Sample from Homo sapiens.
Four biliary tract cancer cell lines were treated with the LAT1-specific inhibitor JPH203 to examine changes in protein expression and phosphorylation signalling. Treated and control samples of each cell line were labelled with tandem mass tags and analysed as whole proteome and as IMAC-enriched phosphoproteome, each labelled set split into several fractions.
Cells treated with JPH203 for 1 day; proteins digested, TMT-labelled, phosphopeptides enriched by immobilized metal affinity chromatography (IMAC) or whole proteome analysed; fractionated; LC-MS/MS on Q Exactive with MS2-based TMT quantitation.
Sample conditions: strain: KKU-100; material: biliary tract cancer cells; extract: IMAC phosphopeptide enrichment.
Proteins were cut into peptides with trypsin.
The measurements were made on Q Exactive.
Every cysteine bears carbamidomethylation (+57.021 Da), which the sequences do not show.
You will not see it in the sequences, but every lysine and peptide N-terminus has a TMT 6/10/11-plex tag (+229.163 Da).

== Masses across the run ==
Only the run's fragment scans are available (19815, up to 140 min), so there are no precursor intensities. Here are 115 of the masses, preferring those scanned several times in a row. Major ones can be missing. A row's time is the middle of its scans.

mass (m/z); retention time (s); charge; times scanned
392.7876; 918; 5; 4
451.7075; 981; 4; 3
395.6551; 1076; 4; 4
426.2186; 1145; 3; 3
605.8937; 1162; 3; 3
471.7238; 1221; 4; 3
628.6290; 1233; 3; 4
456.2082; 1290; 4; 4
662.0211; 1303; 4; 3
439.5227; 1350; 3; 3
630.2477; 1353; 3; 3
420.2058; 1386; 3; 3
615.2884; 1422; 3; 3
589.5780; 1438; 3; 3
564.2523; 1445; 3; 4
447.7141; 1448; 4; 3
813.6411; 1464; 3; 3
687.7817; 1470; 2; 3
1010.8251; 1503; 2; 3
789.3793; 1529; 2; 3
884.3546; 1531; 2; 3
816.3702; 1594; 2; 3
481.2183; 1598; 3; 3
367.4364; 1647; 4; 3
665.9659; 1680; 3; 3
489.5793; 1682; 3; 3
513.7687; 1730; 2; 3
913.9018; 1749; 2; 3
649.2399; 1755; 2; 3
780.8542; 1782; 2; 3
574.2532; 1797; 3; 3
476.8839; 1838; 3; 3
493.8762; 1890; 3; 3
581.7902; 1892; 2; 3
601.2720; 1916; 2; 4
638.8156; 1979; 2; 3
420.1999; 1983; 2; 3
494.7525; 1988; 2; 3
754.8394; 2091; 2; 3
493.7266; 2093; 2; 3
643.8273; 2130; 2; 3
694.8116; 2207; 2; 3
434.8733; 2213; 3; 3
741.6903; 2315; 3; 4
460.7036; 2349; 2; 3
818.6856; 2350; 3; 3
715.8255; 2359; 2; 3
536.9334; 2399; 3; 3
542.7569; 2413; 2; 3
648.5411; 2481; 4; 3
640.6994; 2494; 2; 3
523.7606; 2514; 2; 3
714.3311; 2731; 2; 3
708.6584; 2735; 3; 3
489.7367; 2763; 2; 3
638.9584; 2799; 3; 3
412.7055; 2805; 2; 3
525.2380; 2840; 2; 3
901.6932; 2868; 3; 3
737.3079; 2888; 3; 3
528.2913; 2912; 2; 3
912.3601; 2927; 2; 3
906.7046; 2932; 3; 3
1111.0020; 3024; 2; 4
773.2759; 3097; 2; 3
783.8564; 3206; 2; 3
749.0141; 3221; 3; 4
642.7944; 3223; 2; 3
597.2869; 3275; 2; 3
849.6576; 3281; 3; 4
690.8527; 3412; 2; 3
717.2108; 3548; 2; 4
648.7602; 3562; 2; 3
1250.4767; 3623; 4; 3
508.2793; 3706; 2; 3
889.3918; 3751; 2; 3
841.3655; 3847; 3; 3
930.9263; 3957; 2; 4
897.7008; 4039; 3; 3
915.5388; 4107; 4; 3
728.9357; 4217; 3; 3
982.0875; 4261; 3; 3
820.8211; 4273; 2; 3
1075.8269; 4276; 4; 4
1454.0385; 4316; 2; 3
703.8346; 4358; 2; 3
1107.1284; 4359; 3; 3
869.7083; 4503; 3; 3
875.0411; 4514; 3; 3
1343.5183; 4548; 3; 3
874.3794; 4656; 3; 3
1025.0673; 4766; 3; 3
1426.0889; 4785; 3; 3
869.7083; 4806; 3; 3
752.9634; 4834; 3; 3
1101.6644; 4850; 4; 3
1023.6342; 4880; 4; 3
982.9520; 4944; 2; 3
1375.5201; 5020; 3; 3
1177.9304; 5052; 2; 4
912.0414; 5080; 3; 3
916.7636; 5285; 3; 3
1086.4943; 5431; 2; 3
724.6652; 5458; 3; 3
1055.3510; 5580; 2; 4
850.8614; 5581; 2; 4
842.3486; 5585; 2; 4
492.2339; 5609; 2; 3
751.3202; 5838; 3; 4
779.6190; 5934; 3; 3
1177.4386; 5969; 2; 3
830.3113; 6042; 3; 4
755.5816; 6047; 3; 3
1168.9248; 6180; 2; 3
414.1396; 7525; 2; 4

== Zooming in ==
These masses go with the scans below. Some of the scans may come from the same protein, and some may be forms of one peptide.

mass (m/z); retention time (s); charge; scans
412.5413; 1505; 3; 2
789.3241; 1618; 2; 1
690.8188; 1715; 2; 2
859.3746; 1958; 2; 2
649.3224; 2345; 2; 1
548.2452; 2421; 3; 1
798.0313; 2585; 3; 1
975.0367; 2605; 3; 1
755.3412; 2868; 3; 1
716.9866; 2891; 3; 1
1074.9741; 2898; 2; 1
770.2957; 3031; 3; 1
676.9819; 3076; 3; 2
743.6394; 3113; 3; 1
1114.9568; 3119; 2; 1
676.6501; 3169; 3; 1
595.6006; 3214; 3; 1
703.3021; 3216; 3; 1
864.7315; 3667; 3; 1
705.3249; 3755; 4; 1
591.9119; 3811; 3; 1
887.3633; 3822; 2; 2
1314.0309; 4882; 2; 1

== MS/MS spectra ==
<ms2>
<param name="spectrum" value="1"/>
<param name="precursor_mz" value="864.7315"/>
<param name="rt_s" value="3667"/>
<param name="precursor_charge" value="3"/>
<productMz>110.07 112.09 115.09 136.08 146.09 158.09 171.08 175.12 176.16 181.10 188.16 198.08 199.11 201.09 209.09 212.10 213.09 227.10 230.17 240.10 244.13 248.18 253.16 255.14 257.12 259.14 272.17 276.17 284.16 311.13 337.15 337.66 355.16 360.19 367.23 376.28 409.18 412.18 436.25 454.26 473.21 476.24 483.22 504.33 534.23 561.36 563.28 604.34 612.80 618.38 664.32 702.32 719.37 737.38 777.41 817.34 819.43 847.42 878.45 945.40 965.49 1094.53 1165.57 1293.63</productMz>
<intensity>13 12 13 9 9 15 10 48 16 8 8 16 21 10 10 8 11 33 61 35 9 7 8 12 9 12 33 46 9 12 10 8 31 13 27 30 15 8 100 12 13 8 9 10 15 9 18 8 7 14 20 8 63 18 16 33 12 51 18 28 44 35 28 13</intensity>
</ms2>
Interpretation: HS[+79.9663]PADQPEQQAESTLTSAETR
Est. probability: 0.99
Peak annotations:
imm. H: 110.07
imm. R-NH3: 112.09
y1-NH3: 158.09
y1: 175.12
internal PE-CO: 199.11
internal AE: 201.09
internal PE-H2O: 209.09
internal PE: 227.10
cleaved tag: 230.17
internal QQ: 257.12
y2-NH3: 259.14
y2: 276.17
internal QPE-H2O: 337.15
internal QPE: 355.16
b5-H3PO4(2+): 360.19
b1: 367.23
b5(2+): 409.18
internal PADQ: 412.18
b2-H3PO4: 436.25
b6(2+): 473.21
y4: 476.24
internal QPEQ: 483.22
b2: 534.23
y5: 563.28
b4-H3PO4: 604.34
y6: 664.32
b4: 702.32
b5-H3PO4: 719.37
y7: 777.41
b5: 817.34
b6-H3PO4: 847.42
y8: 878.45
b6: 945.40
y9: 965.49
y10: 1094.53
y11: 1165.57
y12: 1293.63

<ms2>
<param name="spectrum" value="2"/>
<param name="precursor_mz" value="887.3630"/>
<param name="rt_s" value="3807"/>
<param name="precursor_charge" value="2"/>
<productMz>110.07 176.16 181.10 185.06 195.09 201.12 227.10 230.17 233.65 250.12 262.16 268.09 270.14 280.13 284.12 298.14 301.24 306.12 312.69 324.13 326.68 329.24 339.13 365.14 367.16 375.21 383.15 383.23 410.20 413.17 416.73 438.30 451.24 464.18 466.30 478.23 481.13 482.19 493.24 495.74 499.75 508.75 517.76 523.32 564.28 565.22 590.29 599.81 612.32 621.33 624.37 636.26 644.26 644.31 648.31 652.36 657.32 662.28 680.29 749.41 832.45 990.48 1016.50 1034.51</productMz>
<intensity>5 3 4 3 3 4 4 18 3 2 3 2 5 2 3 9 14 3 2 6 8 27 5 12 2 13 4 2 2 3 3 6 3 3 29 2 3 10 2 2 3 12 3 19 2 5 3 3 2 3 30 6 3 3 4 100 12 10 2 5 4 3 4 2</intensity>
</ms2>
Interpretation: VHGEPT[+79.9663]SDLS[+79.9663]DID
Est. probability: 0.90
Next best: VHGEPTS[+79.9663]DLS[+79.9663]DID [0.05]
Positional isomers that this scan does not fully resolve.
Peak annotations (first sequence):
imm. H: 110.07
internal HG: 195.09
internal EP: 227.10
cleaved tag: 230.17
internal GEP: 284.12
a1: 301.24
internal HGE-H2O: 306.12
internal HGE: 324.13
b1: 329.24
b6-H3PO4(2+): 416.73
a2: 438.30
b2: 466.30
internal PT[+79.9663]SD: 481.13
b8-H3PO4(2+): 517.76
b3: 523.32
a4: 624.37
b4: 652.36
b5: 749.41
b6-H3PO4: 832.45
b8-H3PO4: 1034.51

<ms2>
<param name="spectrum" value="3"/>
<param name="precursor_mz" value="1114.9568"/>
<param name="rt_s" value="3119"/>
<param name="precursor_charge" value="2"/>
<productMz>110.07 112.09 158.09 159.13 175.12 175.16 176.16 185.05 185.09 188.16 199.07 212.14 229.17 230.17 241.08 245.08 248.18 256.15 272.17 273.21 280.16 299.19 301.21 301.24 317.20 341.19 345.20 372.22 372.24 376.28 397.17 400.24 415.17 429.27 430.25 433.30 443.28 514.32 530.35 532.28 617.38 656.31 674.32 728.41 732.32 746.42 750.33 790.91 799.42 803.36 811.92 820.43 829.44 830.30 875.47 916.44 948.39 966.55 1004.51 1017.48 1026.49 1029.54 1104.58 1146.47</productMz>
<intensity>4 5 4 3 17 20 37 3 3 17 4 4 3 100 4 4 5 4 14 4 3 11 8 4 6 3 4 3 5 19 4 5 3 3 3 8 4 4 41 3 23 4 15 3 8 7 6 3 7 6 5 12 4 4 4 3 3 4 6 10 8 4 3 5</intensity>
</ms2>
Interpretation: S[+79.9663]TCGDS[+79.9663]EVEEESPGK
Est. probability: 0.60
Next best: ST[+79.9663]CGDS[+79.9663]EVEEESPGK [0.40]
Positional isomers that this scan does not fully resolve.
Peak annotations (first sequence):
cleaved tag: 230.17
y1: 376.28
b1: 397.17
b2-H3PO4: 400.24
y2: 433.30
y3: 530.35
y4: 617.38
y5-H2O: 728.41
b5-H3PO4: 732.32
y5: 746.42
b5: 830.30
y6: 875.47
y7: 1004.51

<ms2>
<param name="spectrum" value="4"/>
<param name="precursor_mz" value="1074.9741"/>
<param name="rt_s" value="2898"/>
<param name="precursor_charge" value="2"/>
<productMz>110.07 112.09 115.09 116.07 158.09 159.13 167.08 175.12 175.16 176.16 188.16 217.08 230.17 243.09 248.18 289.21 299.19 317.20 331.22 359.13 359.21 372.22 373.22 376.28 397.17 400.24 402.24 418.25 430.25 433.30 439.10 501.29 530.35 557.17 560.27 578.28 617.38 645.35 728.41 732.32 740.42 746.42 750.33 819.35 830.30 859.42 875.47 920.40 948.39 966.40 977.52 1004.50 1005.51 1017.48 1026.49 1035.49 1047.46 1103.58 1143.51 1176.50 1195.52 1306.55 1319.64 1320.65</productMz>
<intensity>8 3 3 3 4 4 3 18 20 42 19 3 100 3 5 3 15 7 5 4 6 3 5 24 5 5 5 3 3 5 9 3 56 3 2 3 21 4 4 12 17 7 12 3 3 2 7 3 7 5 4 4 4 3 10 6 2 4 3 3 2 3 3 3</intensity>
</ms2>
Interpretation: STCGDS[+79.9663]EVEEESPGK
Est. probability: 0.55
Next best: S[+79.9663]TCGDSEVEEESPGK [0.40]; ST[+79.9663]CGDSEVEEESPGK [0.05]
Positional isomers that this scan does not fully resolve.
Peak annotations (first sequence):
cleaved tag: 230.17
a1: 289.21
b1: 317.20
y1: 376.28
b2-H2O: 400.24
b2: 418.25
y2: 433.30
y3: 530.35
b3-H2O: 560.27
b3: 578.28
y4: 617.38
y5-H2O: 728.41
b5-H2O: 732.32
y5: 746.42
b5: 750.33
b6-H3PO4: 819.35
y6: 875.47
b7-H3PO4: 948.39
y7: 1004.50
y7 13C: 1005.51
b8-H3PO4: 1047.46
y8: 1103.58
b9-H3PO4: 1176.50

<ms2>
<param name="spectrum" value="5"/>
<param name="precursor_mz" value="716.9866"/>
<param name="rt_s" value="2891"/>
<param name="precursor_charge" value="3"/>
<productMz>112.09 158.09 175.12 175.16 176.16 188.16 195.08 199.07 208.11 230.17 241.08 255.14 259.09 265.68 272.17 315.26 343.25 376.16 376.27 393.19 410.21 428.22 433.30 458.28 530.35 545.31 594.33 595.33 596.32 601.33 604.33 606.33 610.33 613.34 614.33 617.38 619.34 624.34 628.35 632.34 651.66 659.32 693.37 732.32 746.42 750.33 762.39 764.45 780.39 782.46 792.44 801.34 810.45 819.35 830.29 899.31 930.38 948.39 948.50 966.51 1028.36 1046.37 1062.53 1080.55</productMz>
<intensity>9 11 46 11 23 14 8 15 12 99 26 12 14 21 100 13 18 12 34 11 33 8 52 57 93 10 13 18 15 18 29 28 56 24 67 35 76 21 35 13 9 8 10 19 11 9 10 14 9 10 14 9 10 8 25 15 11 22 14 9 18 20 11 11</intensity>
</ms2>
Interpretation: ST[+79.9663]CGDSEVEEESPGK
Est. probability: 0.80
Next best: S[+79.9663]TCGDSEVEEESPGK [0.15]
Positional isomers that this scan does not fully resolve.
Peak annotations (first sequence):
cleaved tag: 230.17
y3(2+): 265.68
y1: 376.27
y2: 433.30
y3: 530.35
y4: 617.38
b5-H3PO4: 732.32
y5: 746.42
b6-H3PO4: 819.35
b5: 830.29
b6-H2O: 899.31
b7-H3PO4: 948.39
b7-H2O: 1028.36
b7: 1046.37

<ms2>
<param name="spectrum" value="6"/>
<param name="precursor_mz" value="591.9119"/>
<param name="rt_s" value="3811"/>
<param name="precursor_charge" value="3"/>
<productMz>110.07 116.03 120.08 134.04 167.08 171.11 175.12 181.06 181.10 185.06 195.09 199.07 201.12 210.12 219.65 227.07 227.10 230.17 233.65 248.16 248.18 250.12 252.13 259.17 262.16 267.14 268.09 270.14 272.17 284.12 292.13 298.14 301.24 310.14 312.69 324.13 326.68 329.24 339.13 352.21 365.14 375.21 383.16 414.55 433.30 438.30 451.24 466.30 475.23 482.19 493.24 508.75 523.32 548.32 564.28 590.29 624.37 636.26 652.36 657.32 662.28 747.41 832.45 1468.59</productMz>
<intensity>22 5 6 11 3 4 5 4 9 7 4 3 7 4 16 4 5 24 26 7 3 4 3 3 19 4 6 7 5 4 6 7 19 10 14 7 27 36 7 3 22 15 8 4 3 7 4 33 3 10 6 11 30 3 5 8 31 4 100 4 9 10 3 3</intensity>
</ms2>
The same neutral mass as scan 2, at another charge and at about the same time. A modification may sit on another residue here, which would move the fragments between the two sites. Recurring here: scan 2's b1, b2, b3 and b4.
Interpretation: VHGEPTS[+79.9663]DLS[+79.9663]DID
Est. probability: 0.55
Next best: VHGEPT[+79.9663]SDLS[+79.9663]DID [0.25]; VHGEPT[+79.9663]S[+79.9663]DLSDID [0.15]
Positional isomers that this scan does not fully resolve.
Peak annotations (first sequence):
imm. H: 110.07
y1-H2O: 116.03
y1: 134.04
internal HG: 195.09
internal EP: 227.10
cleaved tag: 230.17
b2(2+): 233.65
b3(2+): 262.16
internal GEP: 284.12
a1: 301.24
internal HGE: 324.13
b4(2+): 326.68
b1: 329.24
b5(2+): 375.21
a2: 438.30
b2: 466.30
b3: 523.32
a4: 624.37
b4: 652.36
b6-H2O: 832.45

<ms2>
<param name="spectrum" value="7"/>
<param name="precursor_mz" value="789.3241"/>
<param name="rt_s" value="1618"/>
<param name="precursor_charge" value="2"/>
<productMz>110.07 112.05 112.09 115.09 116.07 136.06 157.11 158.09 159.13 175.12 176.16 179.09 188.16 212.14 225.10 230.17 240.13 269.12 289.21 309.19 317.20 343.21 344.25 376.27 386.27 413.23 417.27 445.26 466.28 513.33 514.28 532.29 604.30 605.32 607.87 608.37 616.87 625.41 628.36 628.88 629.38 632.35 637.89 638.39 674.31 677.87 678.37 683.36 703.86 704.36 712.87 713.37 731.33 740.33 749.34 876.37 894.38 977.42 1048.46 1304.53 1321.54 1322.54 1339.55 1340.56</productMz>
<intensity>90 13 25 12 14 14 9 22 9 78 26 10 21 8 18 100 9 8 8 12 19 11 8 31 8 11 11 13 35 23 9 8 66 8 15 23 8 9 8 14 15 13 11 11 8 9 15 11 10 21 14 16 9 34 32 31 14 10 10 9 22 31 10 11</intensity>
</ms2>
Interpretation: SQSCS[+79.9663]DTAQER
Est. probability: 0.85
Next best: SQS[+79.9663]CSDTAQER [0.10]
Positional isomers that this scan does not fully resolve.
Peak annotations (first sequence):
imm. R-NH3: 112.09
y1-H2O: 157.11
y1-NH3: 158.09
y1: 175.12
cleaved tag: 230.17
a1: 289.21
b1: 317.20
a2: 417.27
b2: 445.26
b3-H2O: 514.28
b3: 532.29
y5: 604.30
b4-H2O: 674.31
prec-H3PO4(2+): 740.33
b6-H3PO4: 876.37
b7-H3PO4: 977.42
b8-H3PO4: 1048.46

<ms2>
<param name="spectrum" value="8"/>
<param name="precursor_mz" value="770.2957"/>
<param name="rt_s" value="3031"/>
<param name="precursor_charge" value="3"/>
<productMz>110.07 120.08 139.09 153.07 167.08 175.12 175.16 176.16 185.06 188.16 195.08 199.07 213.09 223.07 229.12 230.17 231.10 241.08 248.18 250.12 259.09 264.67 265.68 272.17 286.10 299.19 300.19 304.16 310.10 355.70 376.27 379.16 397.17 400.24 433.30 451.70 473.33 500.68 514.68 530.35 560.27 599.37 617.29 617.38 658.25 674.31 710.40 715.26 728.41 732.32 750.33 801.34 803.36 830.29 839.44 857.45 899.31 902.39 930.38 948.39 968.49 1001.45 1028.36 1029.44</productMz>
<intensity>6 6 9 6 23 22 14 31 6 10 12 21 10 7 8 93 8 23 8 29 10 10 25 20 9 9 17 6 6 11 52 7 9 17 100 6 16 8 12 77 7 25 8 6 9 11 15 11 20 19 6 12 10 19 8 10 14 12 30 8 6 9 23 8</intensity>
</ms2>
Interpretation: S[+79.9663]TCGDS[+79.9663]EVEEES[+79.9663]PGK
Est. probability: 0.95
Peak annotations:
internal EV: 229.12
cleaved tag: 230.17
internal EE-CO: 231.10
internal EE-H2O: 241.08
internal EE: 259.09
y3(2+): 265.68
y4-H3PO4(2+): 300.19
y1: 376.27
b1: 397.17
b2-H3PO4: 400.24
y2: 433.30
y3: 530.35
b3-H3PO4: 560.27
y4-H3PO4: 599.37
b4-H3PO4: 617.29
b3: 658.25
b4: 715.26
y5-H3PO4: 728.41
b5-H3PO4: 732.32
b5: 830.29
y6-H3PO4: 857.45
b6-H3PO4: 899.31
b7-H3PO4: 1028.36

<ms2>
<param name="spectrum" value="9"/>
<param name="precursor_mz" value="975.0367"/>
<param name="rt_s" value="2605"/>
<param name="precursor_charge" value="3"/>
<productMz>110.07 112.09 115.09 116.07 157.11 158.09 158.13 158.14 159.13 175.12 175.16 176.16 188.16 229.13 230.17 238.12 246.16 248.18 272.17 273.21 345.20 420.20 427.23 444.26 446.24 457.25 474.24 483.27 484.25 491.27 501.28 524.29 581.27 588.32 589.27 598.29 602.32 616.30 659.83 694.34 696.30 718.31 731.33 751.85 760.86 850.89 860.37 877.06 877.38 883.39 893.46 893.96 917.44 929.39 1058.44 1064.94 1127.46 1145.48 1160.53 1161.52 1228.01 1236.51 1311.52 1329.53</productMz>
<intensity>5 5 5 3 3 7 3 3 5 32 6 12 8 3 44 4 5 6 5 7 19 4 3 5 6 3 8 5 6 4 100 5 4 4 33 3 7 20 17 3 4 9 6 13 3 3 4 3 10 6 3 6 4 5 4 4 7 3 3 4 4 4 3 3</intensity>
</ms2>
Interpretation: DEDEKQDS[+79.9663]DS[+79.9663]ES[+79.9663]EDDGPTAR
Est. probability: 0.98
Peak annotations:
imm. R-NH3: 112.09
y1-H2O: 157.11
y1-NH3: 158.09
y1: 175.12
y2-NH3: 229.13
cleaved tag: 230.17
y2: 246.16
b1: 345.20
y4-NH3: 427.23
y4: 444.26
a2: 446.24
b2: 474.24
y5-H2O: 483.27
y5-NH3: 484.25
y5: 501.28
b3: 589.27
y6-H2O: 598.29
b6(2+): 602.32
y6: 616.30
b7(2+): 659.83
b8-H3PO4(2+): 694.34
b4: 718.31
y7: 731.33
b9-H3PO4(2+): 751.85
y8: 860.37
y9-H3PO4: 929.39
y10-H3PO4: 1058.44

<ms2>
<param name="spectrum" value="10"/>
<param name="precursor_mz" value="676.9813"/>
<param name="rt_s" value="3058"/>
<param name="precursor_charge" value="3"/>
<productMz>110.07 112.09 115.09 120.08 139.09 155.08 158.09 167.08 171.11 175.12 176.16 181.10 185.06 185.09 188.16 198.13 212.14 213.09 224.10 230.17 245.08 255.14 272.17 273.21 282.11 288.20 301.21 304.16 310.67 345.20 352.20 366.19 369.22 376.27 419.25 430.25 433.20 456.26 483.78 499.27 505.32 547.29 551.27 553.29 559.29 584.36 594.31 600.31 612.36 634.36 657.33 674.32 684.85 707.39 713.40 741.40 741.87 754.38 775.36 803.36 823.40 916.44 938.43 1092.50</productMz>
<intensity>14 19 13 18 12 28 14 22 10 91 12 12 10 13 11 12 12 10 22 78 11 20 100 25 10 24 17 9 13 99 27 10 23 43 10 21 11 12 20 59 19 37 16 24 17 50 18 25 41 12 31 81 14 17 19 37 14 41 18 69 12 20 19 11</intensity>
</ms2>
Interpretation: DPGLEPGPDS[+79.9663]PGGSSPPR selected as M+1
Est. probability: 0.99
Peak annotations:
imm. R-NH3: 112.09
y1-NH3: 158.09
y1: 175.12
cleaved tag: 230.17
y2-NH3: 255.14
y2: 272.17
b1: 345.20
y3-NH3: 352.20
y3: 369.22
y4: 456.26
b3: 499.27
a4: 584.36
y6: 600.31
b4: 612.36
y7: 657.33
a5: 713.40
b5: 741.40
y8: 754.38
y9-H3PO4: 823.40
y10-H3PO4: 938.43
y12-H3PO4: 1092.50

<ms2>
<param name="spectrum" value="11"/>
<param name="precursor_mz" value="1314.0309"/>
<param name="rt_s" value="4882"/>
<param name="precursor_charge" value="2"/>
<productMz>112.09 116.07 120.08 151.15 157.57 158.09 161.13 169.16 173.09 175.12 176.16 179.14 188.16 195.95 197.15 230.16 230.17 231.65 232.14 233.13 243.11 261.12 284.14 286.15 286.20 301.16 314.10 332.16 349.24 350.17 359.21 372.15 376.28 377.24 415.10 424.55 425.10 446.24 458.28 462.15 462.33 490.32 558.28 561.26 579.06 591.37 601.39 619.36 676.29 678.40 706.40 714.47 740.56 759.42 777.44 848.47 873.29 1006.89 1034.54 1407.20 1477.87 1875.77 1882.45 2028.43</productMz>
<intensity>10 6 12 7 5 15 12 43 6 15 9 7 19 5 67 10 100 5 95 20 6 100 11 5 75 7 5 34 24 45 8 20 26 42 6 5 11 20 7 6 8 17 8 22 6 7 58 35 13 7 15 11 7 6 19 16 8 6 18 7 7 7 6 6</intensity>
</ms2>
Interpretation: FLESAAADFS[+79.9663]DEDEDDDVDGR
Est. probability: 0.99
Peak annotations:
imm. R-NH3: 112.09
imm. F: 120.08
y1-NH3: 158.09
y1: 175.12
cleaved tag: 230.17
y2: 232.14
a1: 349.24
b1: 377.24
y4: 446.24
a2: 462.33
b2: 490.32
y5: 561.26
a3: 591.37
b3: 619.36
y6: 676.29
a4: 678.40
b4: 706.40
b5-H2O: 759.42
b5: 777.44
b6: 848.47
b8: 1034.54

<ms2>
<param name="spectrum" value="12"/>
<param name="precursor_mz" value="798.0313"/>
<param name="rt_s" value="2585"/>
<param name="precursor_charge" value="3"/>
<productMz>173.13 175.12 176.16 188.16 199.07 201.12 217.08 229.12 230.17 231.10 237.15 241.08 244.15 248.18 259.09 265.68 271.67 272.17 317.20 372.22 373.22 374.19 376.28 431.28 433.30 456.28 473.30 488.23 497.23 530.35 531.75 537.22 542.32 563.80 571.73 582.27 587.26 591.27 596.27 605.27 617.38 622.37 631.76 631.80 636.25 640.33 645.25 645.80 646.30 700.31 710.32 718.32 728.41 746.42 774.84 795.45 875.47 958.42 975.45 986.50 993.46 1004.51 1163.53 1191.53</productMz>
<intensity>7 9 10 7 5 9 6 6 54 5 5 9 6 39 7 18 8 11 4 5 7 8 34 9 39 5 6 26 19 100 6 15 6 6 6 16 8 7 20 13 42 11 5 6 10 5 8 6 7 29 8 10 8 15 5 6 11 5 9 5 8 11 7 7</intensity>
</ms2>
Against scan 8, this peptide measures about 83.21 Da heavier. Shared peaks include scan 8's y1, y2, y3 and y3(2+).
Interpretation: SRS[+79.9663]TCGDSEVEEESPGK
Est. probability: 0.90
Peak annotations:
internal SE-H2O: 199.07
internal EV-CO: 201.12
internal SE: 217.08
internal EV: 229.12
cleaved tag: 230.17
internal EE-CO: 231.10
b2(2+): 237.15
internal EE-H2O: 241.08
internal EE: 259.09
y3(2+): 265.68
b3-H3PO4(2+): 271.67
b1: 317.20
y1: 376.28
y2: 433.30
b2-NH3: 456.28
b2: 473.30
b7-H3PO4(2+): 488.23
y3: 530.35
b8-H3PO4(2+): 531.75
b7(2+): 537.22
b3-H3PO4: 542.32
b8-H2O(2+): 571.73
b9-H3PO4(2+): 596.27
y4: 617.38
b9-H2O(2+): 636.25
b9(2+): 645.25
b10-H3PO4(2+): 645.80
b10-H3PO4(2+) 13C: 646.30
b11-H3PO4(2+): 710.32
y5-H2O: 728.41
y5: 746.42
b12-H3PO4(2+): 774.84
y6: 875.47
b7-H3PO4: 975.45
y7-H2O: 986.50
y7: 1004.51
b9-H3PO4: 1191.53

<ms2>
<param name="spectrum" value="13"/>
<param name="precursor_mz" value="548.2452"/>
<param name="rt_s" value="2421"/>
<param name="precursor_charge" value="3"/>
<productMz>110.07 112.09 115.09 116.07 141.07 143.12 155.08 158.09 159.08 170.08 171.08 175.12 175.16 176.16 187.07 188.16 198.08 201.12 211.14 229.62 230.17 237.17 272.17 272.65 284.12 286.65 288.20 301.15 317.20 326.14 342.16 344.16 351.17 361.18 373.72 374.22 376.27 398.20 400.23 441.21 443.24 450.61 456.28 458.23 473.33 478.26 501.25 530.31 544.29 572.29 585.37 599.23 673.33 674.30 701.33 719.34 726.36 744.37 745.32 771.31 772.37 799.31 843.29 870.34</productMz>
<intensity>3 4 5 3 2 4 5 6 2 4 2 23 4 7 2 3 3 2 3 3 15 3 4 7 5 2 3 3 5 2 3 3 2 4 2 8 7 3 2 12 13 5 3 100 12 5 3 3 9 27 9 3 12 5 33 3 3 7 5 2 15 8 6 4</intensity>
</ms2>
Interpretation: SGS[+79.9663]EEAVTDPGER
Est. probability: 0.99
Peak annotations:
imm. R-NH3: 112.09
internal PG: 155.08
y1-NH3: 158.09
internal GE-CO: 159.08
y1: 175.12
internal GE: 187.07
internal VT: 201.12
y4(2+): 229.62
cleaved tag: 230.17
internal PGE: 284.12
b1: 317.20
y3-NH3: 344.16
y3: 361.18
b2: 374.22
y4-NH3: 441.21
b3-H3PO4: 443.24
y4: 458.23
b4-H3PO4: 572.29
y6: 674.30
b5-H3PO4: 701.33
a5: 771.31
b6-H3PO4: 772.37
b5: 799.31
b6: 870.34

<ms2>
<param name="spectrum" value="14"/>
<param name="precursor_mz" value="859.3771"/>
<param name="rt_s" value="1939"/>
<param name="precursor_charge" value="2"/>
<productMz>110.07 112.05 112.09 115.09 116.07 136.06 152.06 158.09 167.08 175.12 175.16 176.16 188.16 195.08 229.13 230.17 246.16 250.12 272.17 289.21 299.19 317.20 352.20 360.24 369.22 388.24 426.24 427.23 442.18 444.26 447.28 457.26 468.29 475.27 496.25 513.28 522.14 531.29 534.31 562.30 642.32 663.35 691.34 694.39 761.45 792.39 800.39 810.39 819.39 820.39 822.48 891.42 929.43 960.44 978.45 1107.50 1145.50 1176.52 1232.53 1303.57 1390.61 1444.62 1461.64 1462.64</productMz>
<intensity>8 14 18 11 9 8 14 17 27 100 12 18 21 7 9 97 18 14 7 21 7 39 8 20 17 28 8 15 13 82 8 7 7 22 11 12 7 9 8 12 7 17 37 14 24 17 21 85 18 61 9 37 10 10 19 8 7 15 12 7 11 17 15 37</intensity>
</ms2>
Interpretation: SASSEEASES[+79.9663]PTAR
Est. probability: 0.99
Peak annotations:
imm. R-NH3: 112.09
y1-NH3: 158.09
y1: 175.12
y2-NH3: 229.13
cleaved tag: 230.17
y2: 246.16
a1: 289.21
b1: 317.20
a2: 360.24
b2: 388.24
y4-H2O: 426.24
y4-NH3: 427.23
y4: 444.26
a3: 447.28
b3-H2O: 457.26
b3: 475.27
y5-H3PO4: 513.28
a4: 534.31
b4: 562.30
y6-H3PO4: 642.32
a5: 663.35
b5: 691.34
a6: 792.39
y8-H3PO4: 800.39
prec-H3PO4(2+): 810.39
b6: 820.39
b7: 891.42
y9-H3PO4: 929.43
b8-H2O: 960.44
b8: 978.45
b9: 1107.50
y11-H3PO4: 1145.50
b10-H3PO4: 1176.52
y12-H3PO4: 1232.53
y13-H3PO4: 1303.57

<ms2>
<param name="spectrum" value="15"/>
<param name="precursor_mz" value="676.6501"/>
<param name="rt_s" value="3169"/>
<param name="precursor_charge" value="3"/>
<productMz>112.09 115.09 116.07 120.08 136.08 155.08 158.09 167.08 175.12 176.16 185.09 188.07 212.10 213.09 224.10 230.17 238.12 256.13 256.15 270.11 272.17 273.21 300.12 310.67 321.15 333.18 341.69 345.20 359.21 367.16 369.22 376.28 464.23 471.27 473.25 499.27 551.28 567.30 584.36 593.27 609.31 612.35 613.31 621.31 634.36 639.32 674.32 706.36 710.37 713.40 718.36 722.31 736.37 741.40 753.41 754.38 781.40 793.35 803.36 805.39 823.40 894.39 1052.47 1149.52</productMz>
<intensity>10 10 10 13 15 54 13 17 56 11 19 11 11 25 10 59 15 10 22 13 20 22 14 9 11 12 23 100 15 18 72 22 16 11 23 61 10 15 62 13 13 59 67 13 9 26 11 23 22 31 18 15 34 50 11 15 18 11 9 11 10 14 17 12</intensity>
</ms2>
Interpretation: DPGLEPGPDS[+79.9663]PGGSSPPR
Est. probability: 0.50
Next best: DPGLEPGPDSPGGSS[+79.9663]PPR [0.40]; DPGLEPGPDSPGGS[+79.9663]SPPR [0.05]
Positional isomers that this scan does not fully resolve.
Peak annotations (first sequence):
imm. R-NH3: 112.09
y1-NH3: 158.09
y1: 175.12
internal PGG: 212.10
cleaved tag: 230.17
internal GPD: 270.11
y2: 272.17
b1: 345.20
internal PGPD: 367.16
y3: 369.22
a3: 471.27
b3: 499.27
internal PGLEPG: 551.28
a4: 584.36
b4: 612.35
y7-H2O: 639.32
a5: 713.40
y8-H2O: 736.37
b5: 741.40
y8: 754.38
y9-H3PO4: 823.40

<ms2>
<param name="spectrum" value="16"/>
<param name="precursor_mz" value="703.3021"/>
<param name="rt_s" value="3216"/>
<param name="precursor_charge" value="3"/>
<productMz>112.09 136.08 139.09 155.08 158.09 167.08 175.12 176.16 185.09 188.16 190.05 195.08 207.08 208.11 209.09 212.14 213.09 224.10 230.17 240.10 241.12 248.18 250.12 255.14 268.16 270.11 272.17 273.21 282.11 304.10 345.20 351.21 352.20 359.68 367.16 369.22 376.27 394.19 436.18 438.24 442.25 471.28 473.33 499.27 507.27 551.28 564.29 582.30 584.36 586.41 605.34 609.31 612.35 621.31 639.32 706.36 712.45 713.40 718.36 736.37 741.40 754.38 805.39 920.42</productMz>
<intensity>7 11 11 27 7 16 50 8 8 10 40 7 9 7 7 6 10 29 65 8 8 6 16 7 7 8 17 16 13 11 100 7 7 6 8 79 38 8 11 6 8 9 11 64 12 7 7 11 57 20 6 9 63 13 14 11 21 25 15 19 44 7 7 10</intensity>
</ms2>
Interpretation: DPGLEPGPDS[+79.9663]PGGSS[+79.9663]PPR
Est. probability: 0.95
Peak annotations:
imm. R-NH3: 112.09
internal PG: 155.08
y1-NH3: 158.09
y1: 175.12
internal PD-CO: 185.09
internal PD: 213.09
cleaved tag: 230.17
y2-NH3: 255.14
internal PGL: 268.16
internal GPD: 270.11
y2: 272.17
b1: 345.20
y3-H2O: 351.21
y3-NH3: 352.20
internal PGPD: 367.16
y3: 369.22
y4-H3PO4: 438.24
b2: 442.25
a3: 471.28
b3: 499.27
y6-H3PO4: 582.30
a4: 584.36
b4: 612.35
y7-H3PO4: 639.32
a5: 713.40
y8-H3PO4: 736.37
b5: 741.40

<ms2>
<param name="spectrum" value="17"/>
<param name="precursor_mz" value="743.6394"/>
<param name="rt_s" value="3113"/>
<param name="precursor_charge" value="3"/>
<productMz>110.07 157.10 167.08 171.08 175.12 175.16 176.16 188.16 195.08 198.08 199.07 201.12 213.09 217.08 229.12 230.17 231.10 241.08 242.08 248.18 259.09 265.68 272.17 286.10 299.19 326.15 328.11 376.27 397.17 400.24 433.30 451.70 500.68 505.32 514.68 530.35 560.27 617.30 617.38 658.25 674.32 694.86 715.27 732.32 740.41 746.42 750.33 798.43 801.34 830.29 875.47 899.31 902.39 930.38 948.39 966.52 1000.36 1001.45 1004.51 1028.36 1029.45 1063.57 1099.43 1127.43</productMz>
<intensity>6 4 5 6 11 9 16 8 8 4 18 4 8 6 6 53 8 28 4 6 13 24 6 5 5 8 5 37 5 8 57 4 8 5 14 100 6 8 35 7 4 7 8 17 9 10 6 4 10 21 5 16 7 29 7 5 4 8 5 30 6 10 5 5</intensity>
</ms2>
Against scan 8, the neutral mass is about 79.97 Da lighter. Shared peaks include scan 8's b1, b3, b4, b5, y1, y2, y3 and y3(2+).
Interpretation: S[+79.9663]TCGDS[+79.9663]EVEEESPGK
Est. probability: 0.95
Next best: ST[+79.9663]CGDS[+79.9663]EVEEESPGK [0.05]
Positional isomers that this scan does not fully resolve.
Peak annotations (first sequence):
internal ES-H2O: 199.07
internal EV-CO: 201.12
internal ES: 217.08
internal EV: 229.12
cleaved tag: 230.17
internal EE-CO: 231.10
internal EE-H2O: 241.08
internal EE: 259.09
y3(2+): 265.68
y1: 376.27
b1: 397.17
b2-H3PO4: 400.24
y2: 433.30
y3: 530.35
b3-H3PO4: 560.27
b4-H3PO4: 617.30
y4: 617.38
b3: 658.25
b4: 715.27
b5-H3PO4: 732.32
y5: 746.42
b5: 830.29
y6: 875.47
b6-H3PO4: 899.31
y7: 1004.51
b7-H3PO4: 1028.36
b8-H3PO4: 1127.43

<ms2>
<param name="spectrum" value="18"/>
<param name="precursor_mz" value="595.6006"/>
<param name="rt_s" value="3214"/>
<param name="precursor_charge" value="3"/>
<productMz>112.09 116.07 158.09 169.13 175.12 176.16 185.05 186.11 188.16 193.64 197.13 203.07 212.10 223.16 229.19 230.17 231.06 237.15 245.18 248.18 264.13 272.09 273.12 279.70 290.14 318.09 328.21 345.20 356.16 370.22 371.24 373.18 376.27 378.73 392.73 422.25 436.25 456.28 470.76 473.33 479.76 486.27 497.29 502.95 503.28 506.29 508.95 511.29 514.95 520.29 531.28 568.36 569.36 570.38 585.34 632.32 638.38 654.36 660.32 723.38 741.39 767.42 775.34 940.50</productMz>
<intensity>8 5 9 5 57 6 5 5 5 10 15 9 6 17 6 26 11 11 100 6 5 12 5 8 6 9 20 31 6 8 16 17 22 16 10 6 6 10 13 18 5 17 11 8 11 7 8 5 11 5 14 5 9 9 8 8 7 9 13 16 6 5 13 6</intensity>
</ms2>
Interpretation: RSLS[+79.9663]ESS[+79.9663]VIM[+15.9949]DR
Est. probability: 0.85
Next best: RSLS[+79.9663]ES[+79.9663]SVIM[+15.9949]DR [0.10]
Positional isomers that this scan does not fully resolve.
Peak annotations (first sequence):
imm. R-NH3: 112.09
y1-NH3: 158.09
y1: 175.12
b1(2+): 193.64
cleaved tag: 230.17
b2(2+): 237.15
y2-NH3: 273.12
y2: 290.14
b4-H3PO4(2+): 328.21
y3-CH4SO: 373.18
b5-H3PO4(2+): 392.73
b6-H3PO4(2+): 436.25
b2-NH3: 456.28
y4-CH4SO: 486.27
b3-NH3: 569.36
y5-CH4SO: 585.34

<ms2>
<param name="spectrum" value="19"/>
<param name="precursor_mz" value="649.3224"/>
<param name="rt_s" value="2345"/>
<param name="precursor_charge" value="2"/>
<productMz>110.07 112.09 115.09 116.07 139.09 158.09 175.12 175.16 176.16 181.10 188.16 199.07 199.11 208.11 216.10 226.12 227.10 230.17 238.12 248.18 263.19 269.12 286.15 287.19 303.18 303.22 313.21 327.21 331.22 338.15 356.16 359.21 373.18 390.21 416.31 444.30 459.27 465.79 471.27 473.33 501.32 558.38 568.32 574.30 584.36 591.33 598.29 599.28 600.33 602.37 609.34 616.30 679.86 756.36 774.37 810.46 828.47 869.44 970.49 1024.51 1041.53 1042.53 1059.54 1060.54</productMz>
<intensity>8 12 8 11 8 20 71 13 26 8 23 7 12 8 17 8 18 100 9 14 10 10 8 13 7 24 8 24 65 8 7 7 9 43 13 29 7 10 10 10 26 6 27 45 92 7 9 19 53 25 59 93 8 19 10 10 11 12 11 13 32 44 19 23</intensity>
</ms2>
Interpretation: TIGT[+79.9663]PESQR
Est. probability: 0.99
Peak annotations:
imm. R-NH3: 112.09
y1-NH3: 158.09
y1: 175.12
internal PE-CO: 199.11
internal SQ: 216.10
internal PE: 227.10
cleaved tag: 230.17
y2-NH3: 286.15
y2: 303.18
a1: 303.22
b1: 331.22
y3-NH3: 373.18
y3: 390.21
a2: 416.31
b2: 444.30
a3: 473.33
b3: 501.32
b4-H3PO4: 584.36
y5-H2O: 598.29
y5-NH3: 599.28
prec-H3PO4(2+): 600.33
y5: 616.30
y7-H3PO4: 756.36
b6-H3PO4: 810.46
y8-H3PO4: 869.44

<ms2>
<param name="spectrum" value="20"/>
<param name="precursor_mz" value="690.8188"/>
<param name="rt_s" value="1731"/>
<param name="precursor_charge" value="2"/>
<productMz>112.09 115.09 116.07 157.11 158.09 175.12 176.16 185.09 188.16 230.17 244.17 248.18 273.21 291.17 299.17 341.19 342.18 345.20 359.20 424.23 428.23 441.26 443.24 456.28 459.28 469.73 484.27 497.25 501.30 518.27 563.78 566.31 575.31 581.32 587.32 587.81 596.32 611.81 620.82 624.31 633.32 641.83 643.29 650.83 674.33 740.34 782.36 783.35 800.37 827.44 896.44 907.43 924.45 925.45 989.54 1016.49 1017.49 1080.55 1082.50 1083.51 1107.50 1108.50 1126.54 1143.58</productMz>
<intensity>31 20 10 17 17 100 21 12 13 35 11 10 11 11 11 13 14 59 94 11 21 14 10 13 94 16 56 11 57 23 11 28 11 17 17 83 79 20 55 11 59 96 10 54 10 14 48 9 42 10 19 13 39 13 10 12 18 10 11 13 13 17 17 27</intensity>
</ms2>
Interpretation: DRPPCS[+79.9663]PSR
Est. probability: 0.99
Peak annotations:
imm. R-NH3: 112.09
y1-H2O: 157.11
y1-NH3: 158.09
y1: 175.12
cleaved tag: 230.17
y3-H2O: 341.19
y3-NH3: 342.18
b1: 345.20
y3: 359.20
b5(2+): 428.23
y8-H3PO4(2+): 469.73
b2-NH3: 484.27
b2: 501.30
b3-NH3: 581.32
prec-H3PO4(2+): 641.83
y7-H3PO4: 782.36
b6-H3PO4: 924.45

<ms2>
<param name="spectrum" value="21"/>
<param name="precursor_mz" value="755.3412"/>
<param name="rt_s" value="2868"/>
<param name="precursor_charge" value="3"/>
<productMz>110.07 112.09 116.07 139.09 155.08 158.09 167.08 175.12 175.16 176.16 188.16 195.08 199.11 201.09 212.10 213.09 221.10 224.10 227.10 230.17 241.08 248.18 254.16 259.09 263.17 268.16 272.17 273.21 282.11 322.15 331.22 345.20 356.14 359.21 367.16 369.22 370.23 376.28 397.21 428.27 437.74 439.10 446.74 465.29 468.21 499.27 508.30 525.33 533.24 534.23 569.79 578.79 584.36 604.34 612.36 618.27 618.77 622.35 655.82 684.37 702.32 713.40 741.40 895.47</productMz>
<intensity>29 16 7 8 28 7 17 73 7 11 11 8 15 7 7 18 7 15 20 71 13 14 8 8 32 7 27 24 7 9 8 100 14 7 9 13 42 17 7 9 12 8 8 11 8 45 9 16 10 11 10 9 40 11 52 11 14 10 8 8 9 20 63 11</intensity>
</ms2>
Relative to scan 16, the neutral mass is about 156.12 Da heavier. The peaks in common include that scan's b1, b3, b4, b5 and y1.
Interpretation: DPGLEPGPDS[+79.9663]PGGSS[+79.9663]PPRR
Est. probability: 0.85
Next best: DPGLEPGPDSPGGS[+79.9663]S[+79.9663]PPRR [0.05]
Positional isomers that this scan does not fully resolve.
Peak annotations (first sequence):
imm. R-NH3: 112.09
y1-NH3: 158.09
y1: 175.12
internal PGG: 212.10
cleaved tag: 230.17
y4(2+): 263.17
internal PGL: 268.16
y2: 331.22
b1: 345.20
internal PGPD: 367.16
internal PGLE: 397.21
y3: 428.27
y9-H3PO4(2+): 446.74
b3: 499.27
y4-NH3: 508.30
y4: 525.33
a4: 584.36
b4: 612.36
a5: 713.40
b5: 741.40
b7: 895.47

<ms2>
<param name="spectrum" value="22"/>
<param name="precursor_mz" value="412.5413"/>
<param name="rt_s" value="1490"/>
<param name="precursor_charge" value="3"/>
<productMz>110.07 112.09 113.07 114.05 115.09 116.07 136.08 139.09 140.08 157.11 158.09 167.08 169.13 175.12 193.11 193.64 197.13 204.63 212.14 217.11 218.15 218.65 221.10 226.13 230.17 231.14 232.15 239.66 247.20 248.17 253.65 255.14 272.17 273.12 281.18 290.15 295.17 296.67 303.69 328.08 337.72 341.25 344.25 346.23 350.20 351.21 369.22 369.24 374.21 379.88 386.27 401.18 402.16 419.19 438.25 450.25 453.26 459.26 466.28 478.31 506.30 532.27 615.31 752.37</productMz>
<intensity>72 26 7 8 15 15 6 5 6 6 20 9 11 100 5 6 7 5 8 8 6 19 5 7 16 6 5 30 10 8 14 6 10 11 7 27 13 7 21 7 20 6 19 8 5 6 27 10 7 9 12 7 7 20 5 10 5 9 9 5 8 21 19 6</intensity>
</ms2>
Interpretation: RHT[+79.9663]LEDR
Est. probability: 0.99
Peak annotations:
imm. H: 110.07
imm. R-NH3: 112.09
y1-H2O: 157.11
y1-NH3: 158.09
y1: 175.12
b1(2+): 193.64
cleaved tag: 230.17
b2-NH3(2+): 253.65
y2-NH3: 273.12
y2: 290.15
b3-H3PO4(2+): 303.69
prec-H3PO4(3+): 379.88
b1: 386.27
y3-H2O: 401.18
y3-NH3: 402.16
y3: 419.19
b2-NH3: 506.30
y4: 532.27
y5-H3PO4: 615.31
y6-H3PO4: 752.37

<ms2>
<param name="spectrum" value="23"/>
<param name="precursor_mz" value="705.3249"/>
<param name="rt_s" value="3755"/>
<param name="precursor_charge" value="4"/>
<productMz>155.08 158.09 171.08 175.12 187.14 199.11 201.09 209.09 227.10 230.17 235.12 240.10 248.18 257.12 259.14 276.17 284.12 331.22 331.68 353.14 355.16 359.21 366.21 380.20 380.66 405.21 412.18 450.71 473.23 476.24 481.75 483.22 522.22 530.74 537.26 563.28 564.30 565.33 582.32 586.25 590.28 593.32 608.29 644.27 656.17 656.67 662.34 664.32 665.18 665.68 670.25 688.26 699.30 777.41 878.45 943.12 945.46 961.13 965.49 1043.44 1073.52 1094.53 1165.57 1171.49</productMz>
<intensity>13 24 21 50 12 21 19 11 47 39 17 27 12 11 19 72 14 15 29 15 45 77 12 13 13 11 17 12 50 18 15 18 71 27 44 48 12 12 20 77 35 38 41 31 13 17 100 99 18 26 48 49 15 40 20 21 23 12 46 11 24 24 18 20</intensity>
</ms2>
Relative to scan 1, this peptide measures about 226.10 Da heavier. Recurring here: that scan's y4, y5, y6, y7, y8, y9, y10 and y11. Moved by the same mass, divided by the ion's charge: that scan's b1 to 593.32 (b3 here), b5 to 1043.44 (b7 here), b5(2+) to 522.22 (b7(2+) here), b6 to 1171.49 (b8 here), b6(2+) to 586.25 (b8(2+) here).
Interpretation: EPHS[+79.9663]PADQPEQQAESTLTSAETR
Est. probability: 0.99
Peak annotations:
y1-NH3: 158.09
y1: 175.12
internal PE-CO: 199.11
internal AE: 201.09
internal PE-H2O: 209.09
internal PE: 227.10
cleaved tag: 230.17
internal PH: 235.12
internal QQ: 257.12
y2-NH3: 259.14
y2: 276.17
internal PAD: 284.12
a1: 331.22
b4-H3PO4(2+): 331.68
internal QPE: 355.16
b1: 359.21
b5-H3PO4(2+): 380.20
b4(2+): 380.66
y3: 405.21
internal PADQ: 412.18
b7-H3PO4(2+): 473.23
y4: 476.24
internal QPEQ: 483.22
b7(2+): 522.22
b8-H3PO4(2+): 537.26
y5: 563.28
a3: 565.33
b8(2+): 586.25
b3: 593.32
b4-H3PO4: 662.34
y6: 664.32
b10(2+): 699.30
y7: 777.41
y8: 878.45
b7-H3PO4: 945.46
y9: 965.49
b7: 1043.44
b8-H3PO4: 1073.52
y10: 1094.53
y11: 1165.57
b8: 1171.49

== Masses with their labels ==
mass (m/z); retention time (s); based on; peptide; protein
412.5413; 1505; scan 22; RHT[+79.9663]LEDR; BRD1
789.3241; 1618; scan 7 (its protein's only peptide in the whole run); SQSCS[+79.9663]DTAQER (site uncertain); RNF169 (rests on one peptide)
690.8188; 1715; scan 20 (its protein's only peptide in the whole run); DRPPCS[+79.9663]PSR; PTBP3 (rests on one peptide)
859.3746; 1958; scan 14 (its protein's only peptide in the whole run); SASSEEASES[+79.9663]PTAR; BCORL1 (rests on one peptide)
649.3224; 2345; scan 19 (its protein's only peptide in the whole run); TIGT[+79.9663]PESQR; DCP1A (rests on one peptide)
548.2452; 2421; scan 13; SGS[+79.9663]EEAVTDPGER; PIEZO1
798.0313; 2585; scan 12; SRS[+79.9663]TCGDSEVEEESPGK; BRD1
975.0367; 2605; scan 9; DEDEKQDS[+79.9663]DS[+79.9663]ES[+79.9663]EDDGPTAR; SDAD1
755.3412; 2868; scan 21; DPGLEPGPDS[+79.9663]PGGSS[+79.9663]PPRR (site uncertain); PIEZO1
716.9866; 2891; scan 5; ST[+79.9663]CGDSEVEEESPGK (site uncertain); BRD1
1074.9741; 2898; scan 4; STCGDS[+79.9663]EVEEESPGK (site uncertain); BRD1
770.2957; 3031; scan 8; S[+79.9663]TCGDS[+79.9663]EVEEES[+79.9663]PGK; BRD1
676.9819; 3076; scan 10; DPGLEPGPDS[+79.9663]PGGSSPPR selected as M+1; PIEZO1
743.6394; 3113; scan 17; S[+79.9663]TCGDS[+79.9663]EVEEESPGK (site uncertain); BRD1
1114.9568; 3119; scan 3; S[+79.9663]TCGDS[+79.9663]EVEEESPGK (site uncertain); BRD1
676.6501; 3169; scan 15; DPGLEPGPDS[+79.9663]PGGSSPPR (site uncertain); PIEZO1
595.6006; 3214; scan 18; RSLS[+79.9663]ESS[+79.9663]VIM[+15.9949]DR (site uncertain); ZNF106
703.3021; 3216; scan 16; DPGLEPGPDS[+79.9663]PGGSS[+79.9663]PPR; PIEZO1
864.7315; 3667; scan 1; HS[+79.9663]PADQPEQQAESTLTSAETR; ZNF106
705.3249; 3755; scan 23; EPHS[+79.9663]PADQPEQQAESTLTSAETR; ZNF106
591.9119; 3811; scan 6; VHGEPTS[+79.9663]DLS[+79.9663]DID (site uncertain); BRD1
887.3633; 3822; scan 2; VHGEPT[+79.9663]SDLS[+79.9663]DID (site uncertain); BRD1
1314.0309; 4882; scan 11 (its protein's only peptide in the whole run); FLESAAADFS[+79.9663]DEDEDDDVDGR; STRN (rests on one peptide)

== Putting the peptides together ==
- Scans 1, 18 and 23: 3 peptides of Zinc finger protein 106 (ZNF106, Q9H2Y7). These scans cover residues 858-869 and 1325-1347 of its 1883 residues.
- Scans 2, 3, 4, 5, 6, 8, 12, 17 and 22: 4 peptides of Bromodomain-containing protein 1 (BRD1, O95696). These scans cover residues 801-817, 883-889 and 1046-1058 of its 1058 residues.
- Scans 10, 13, 15, 16 and 21: 3 peptides of Piezo-type mechanosensitive ion channel component 1 (PIEZO1, Q92508). These scans cover residues 1382-1400 and 1619-1631 of its 2521 residues.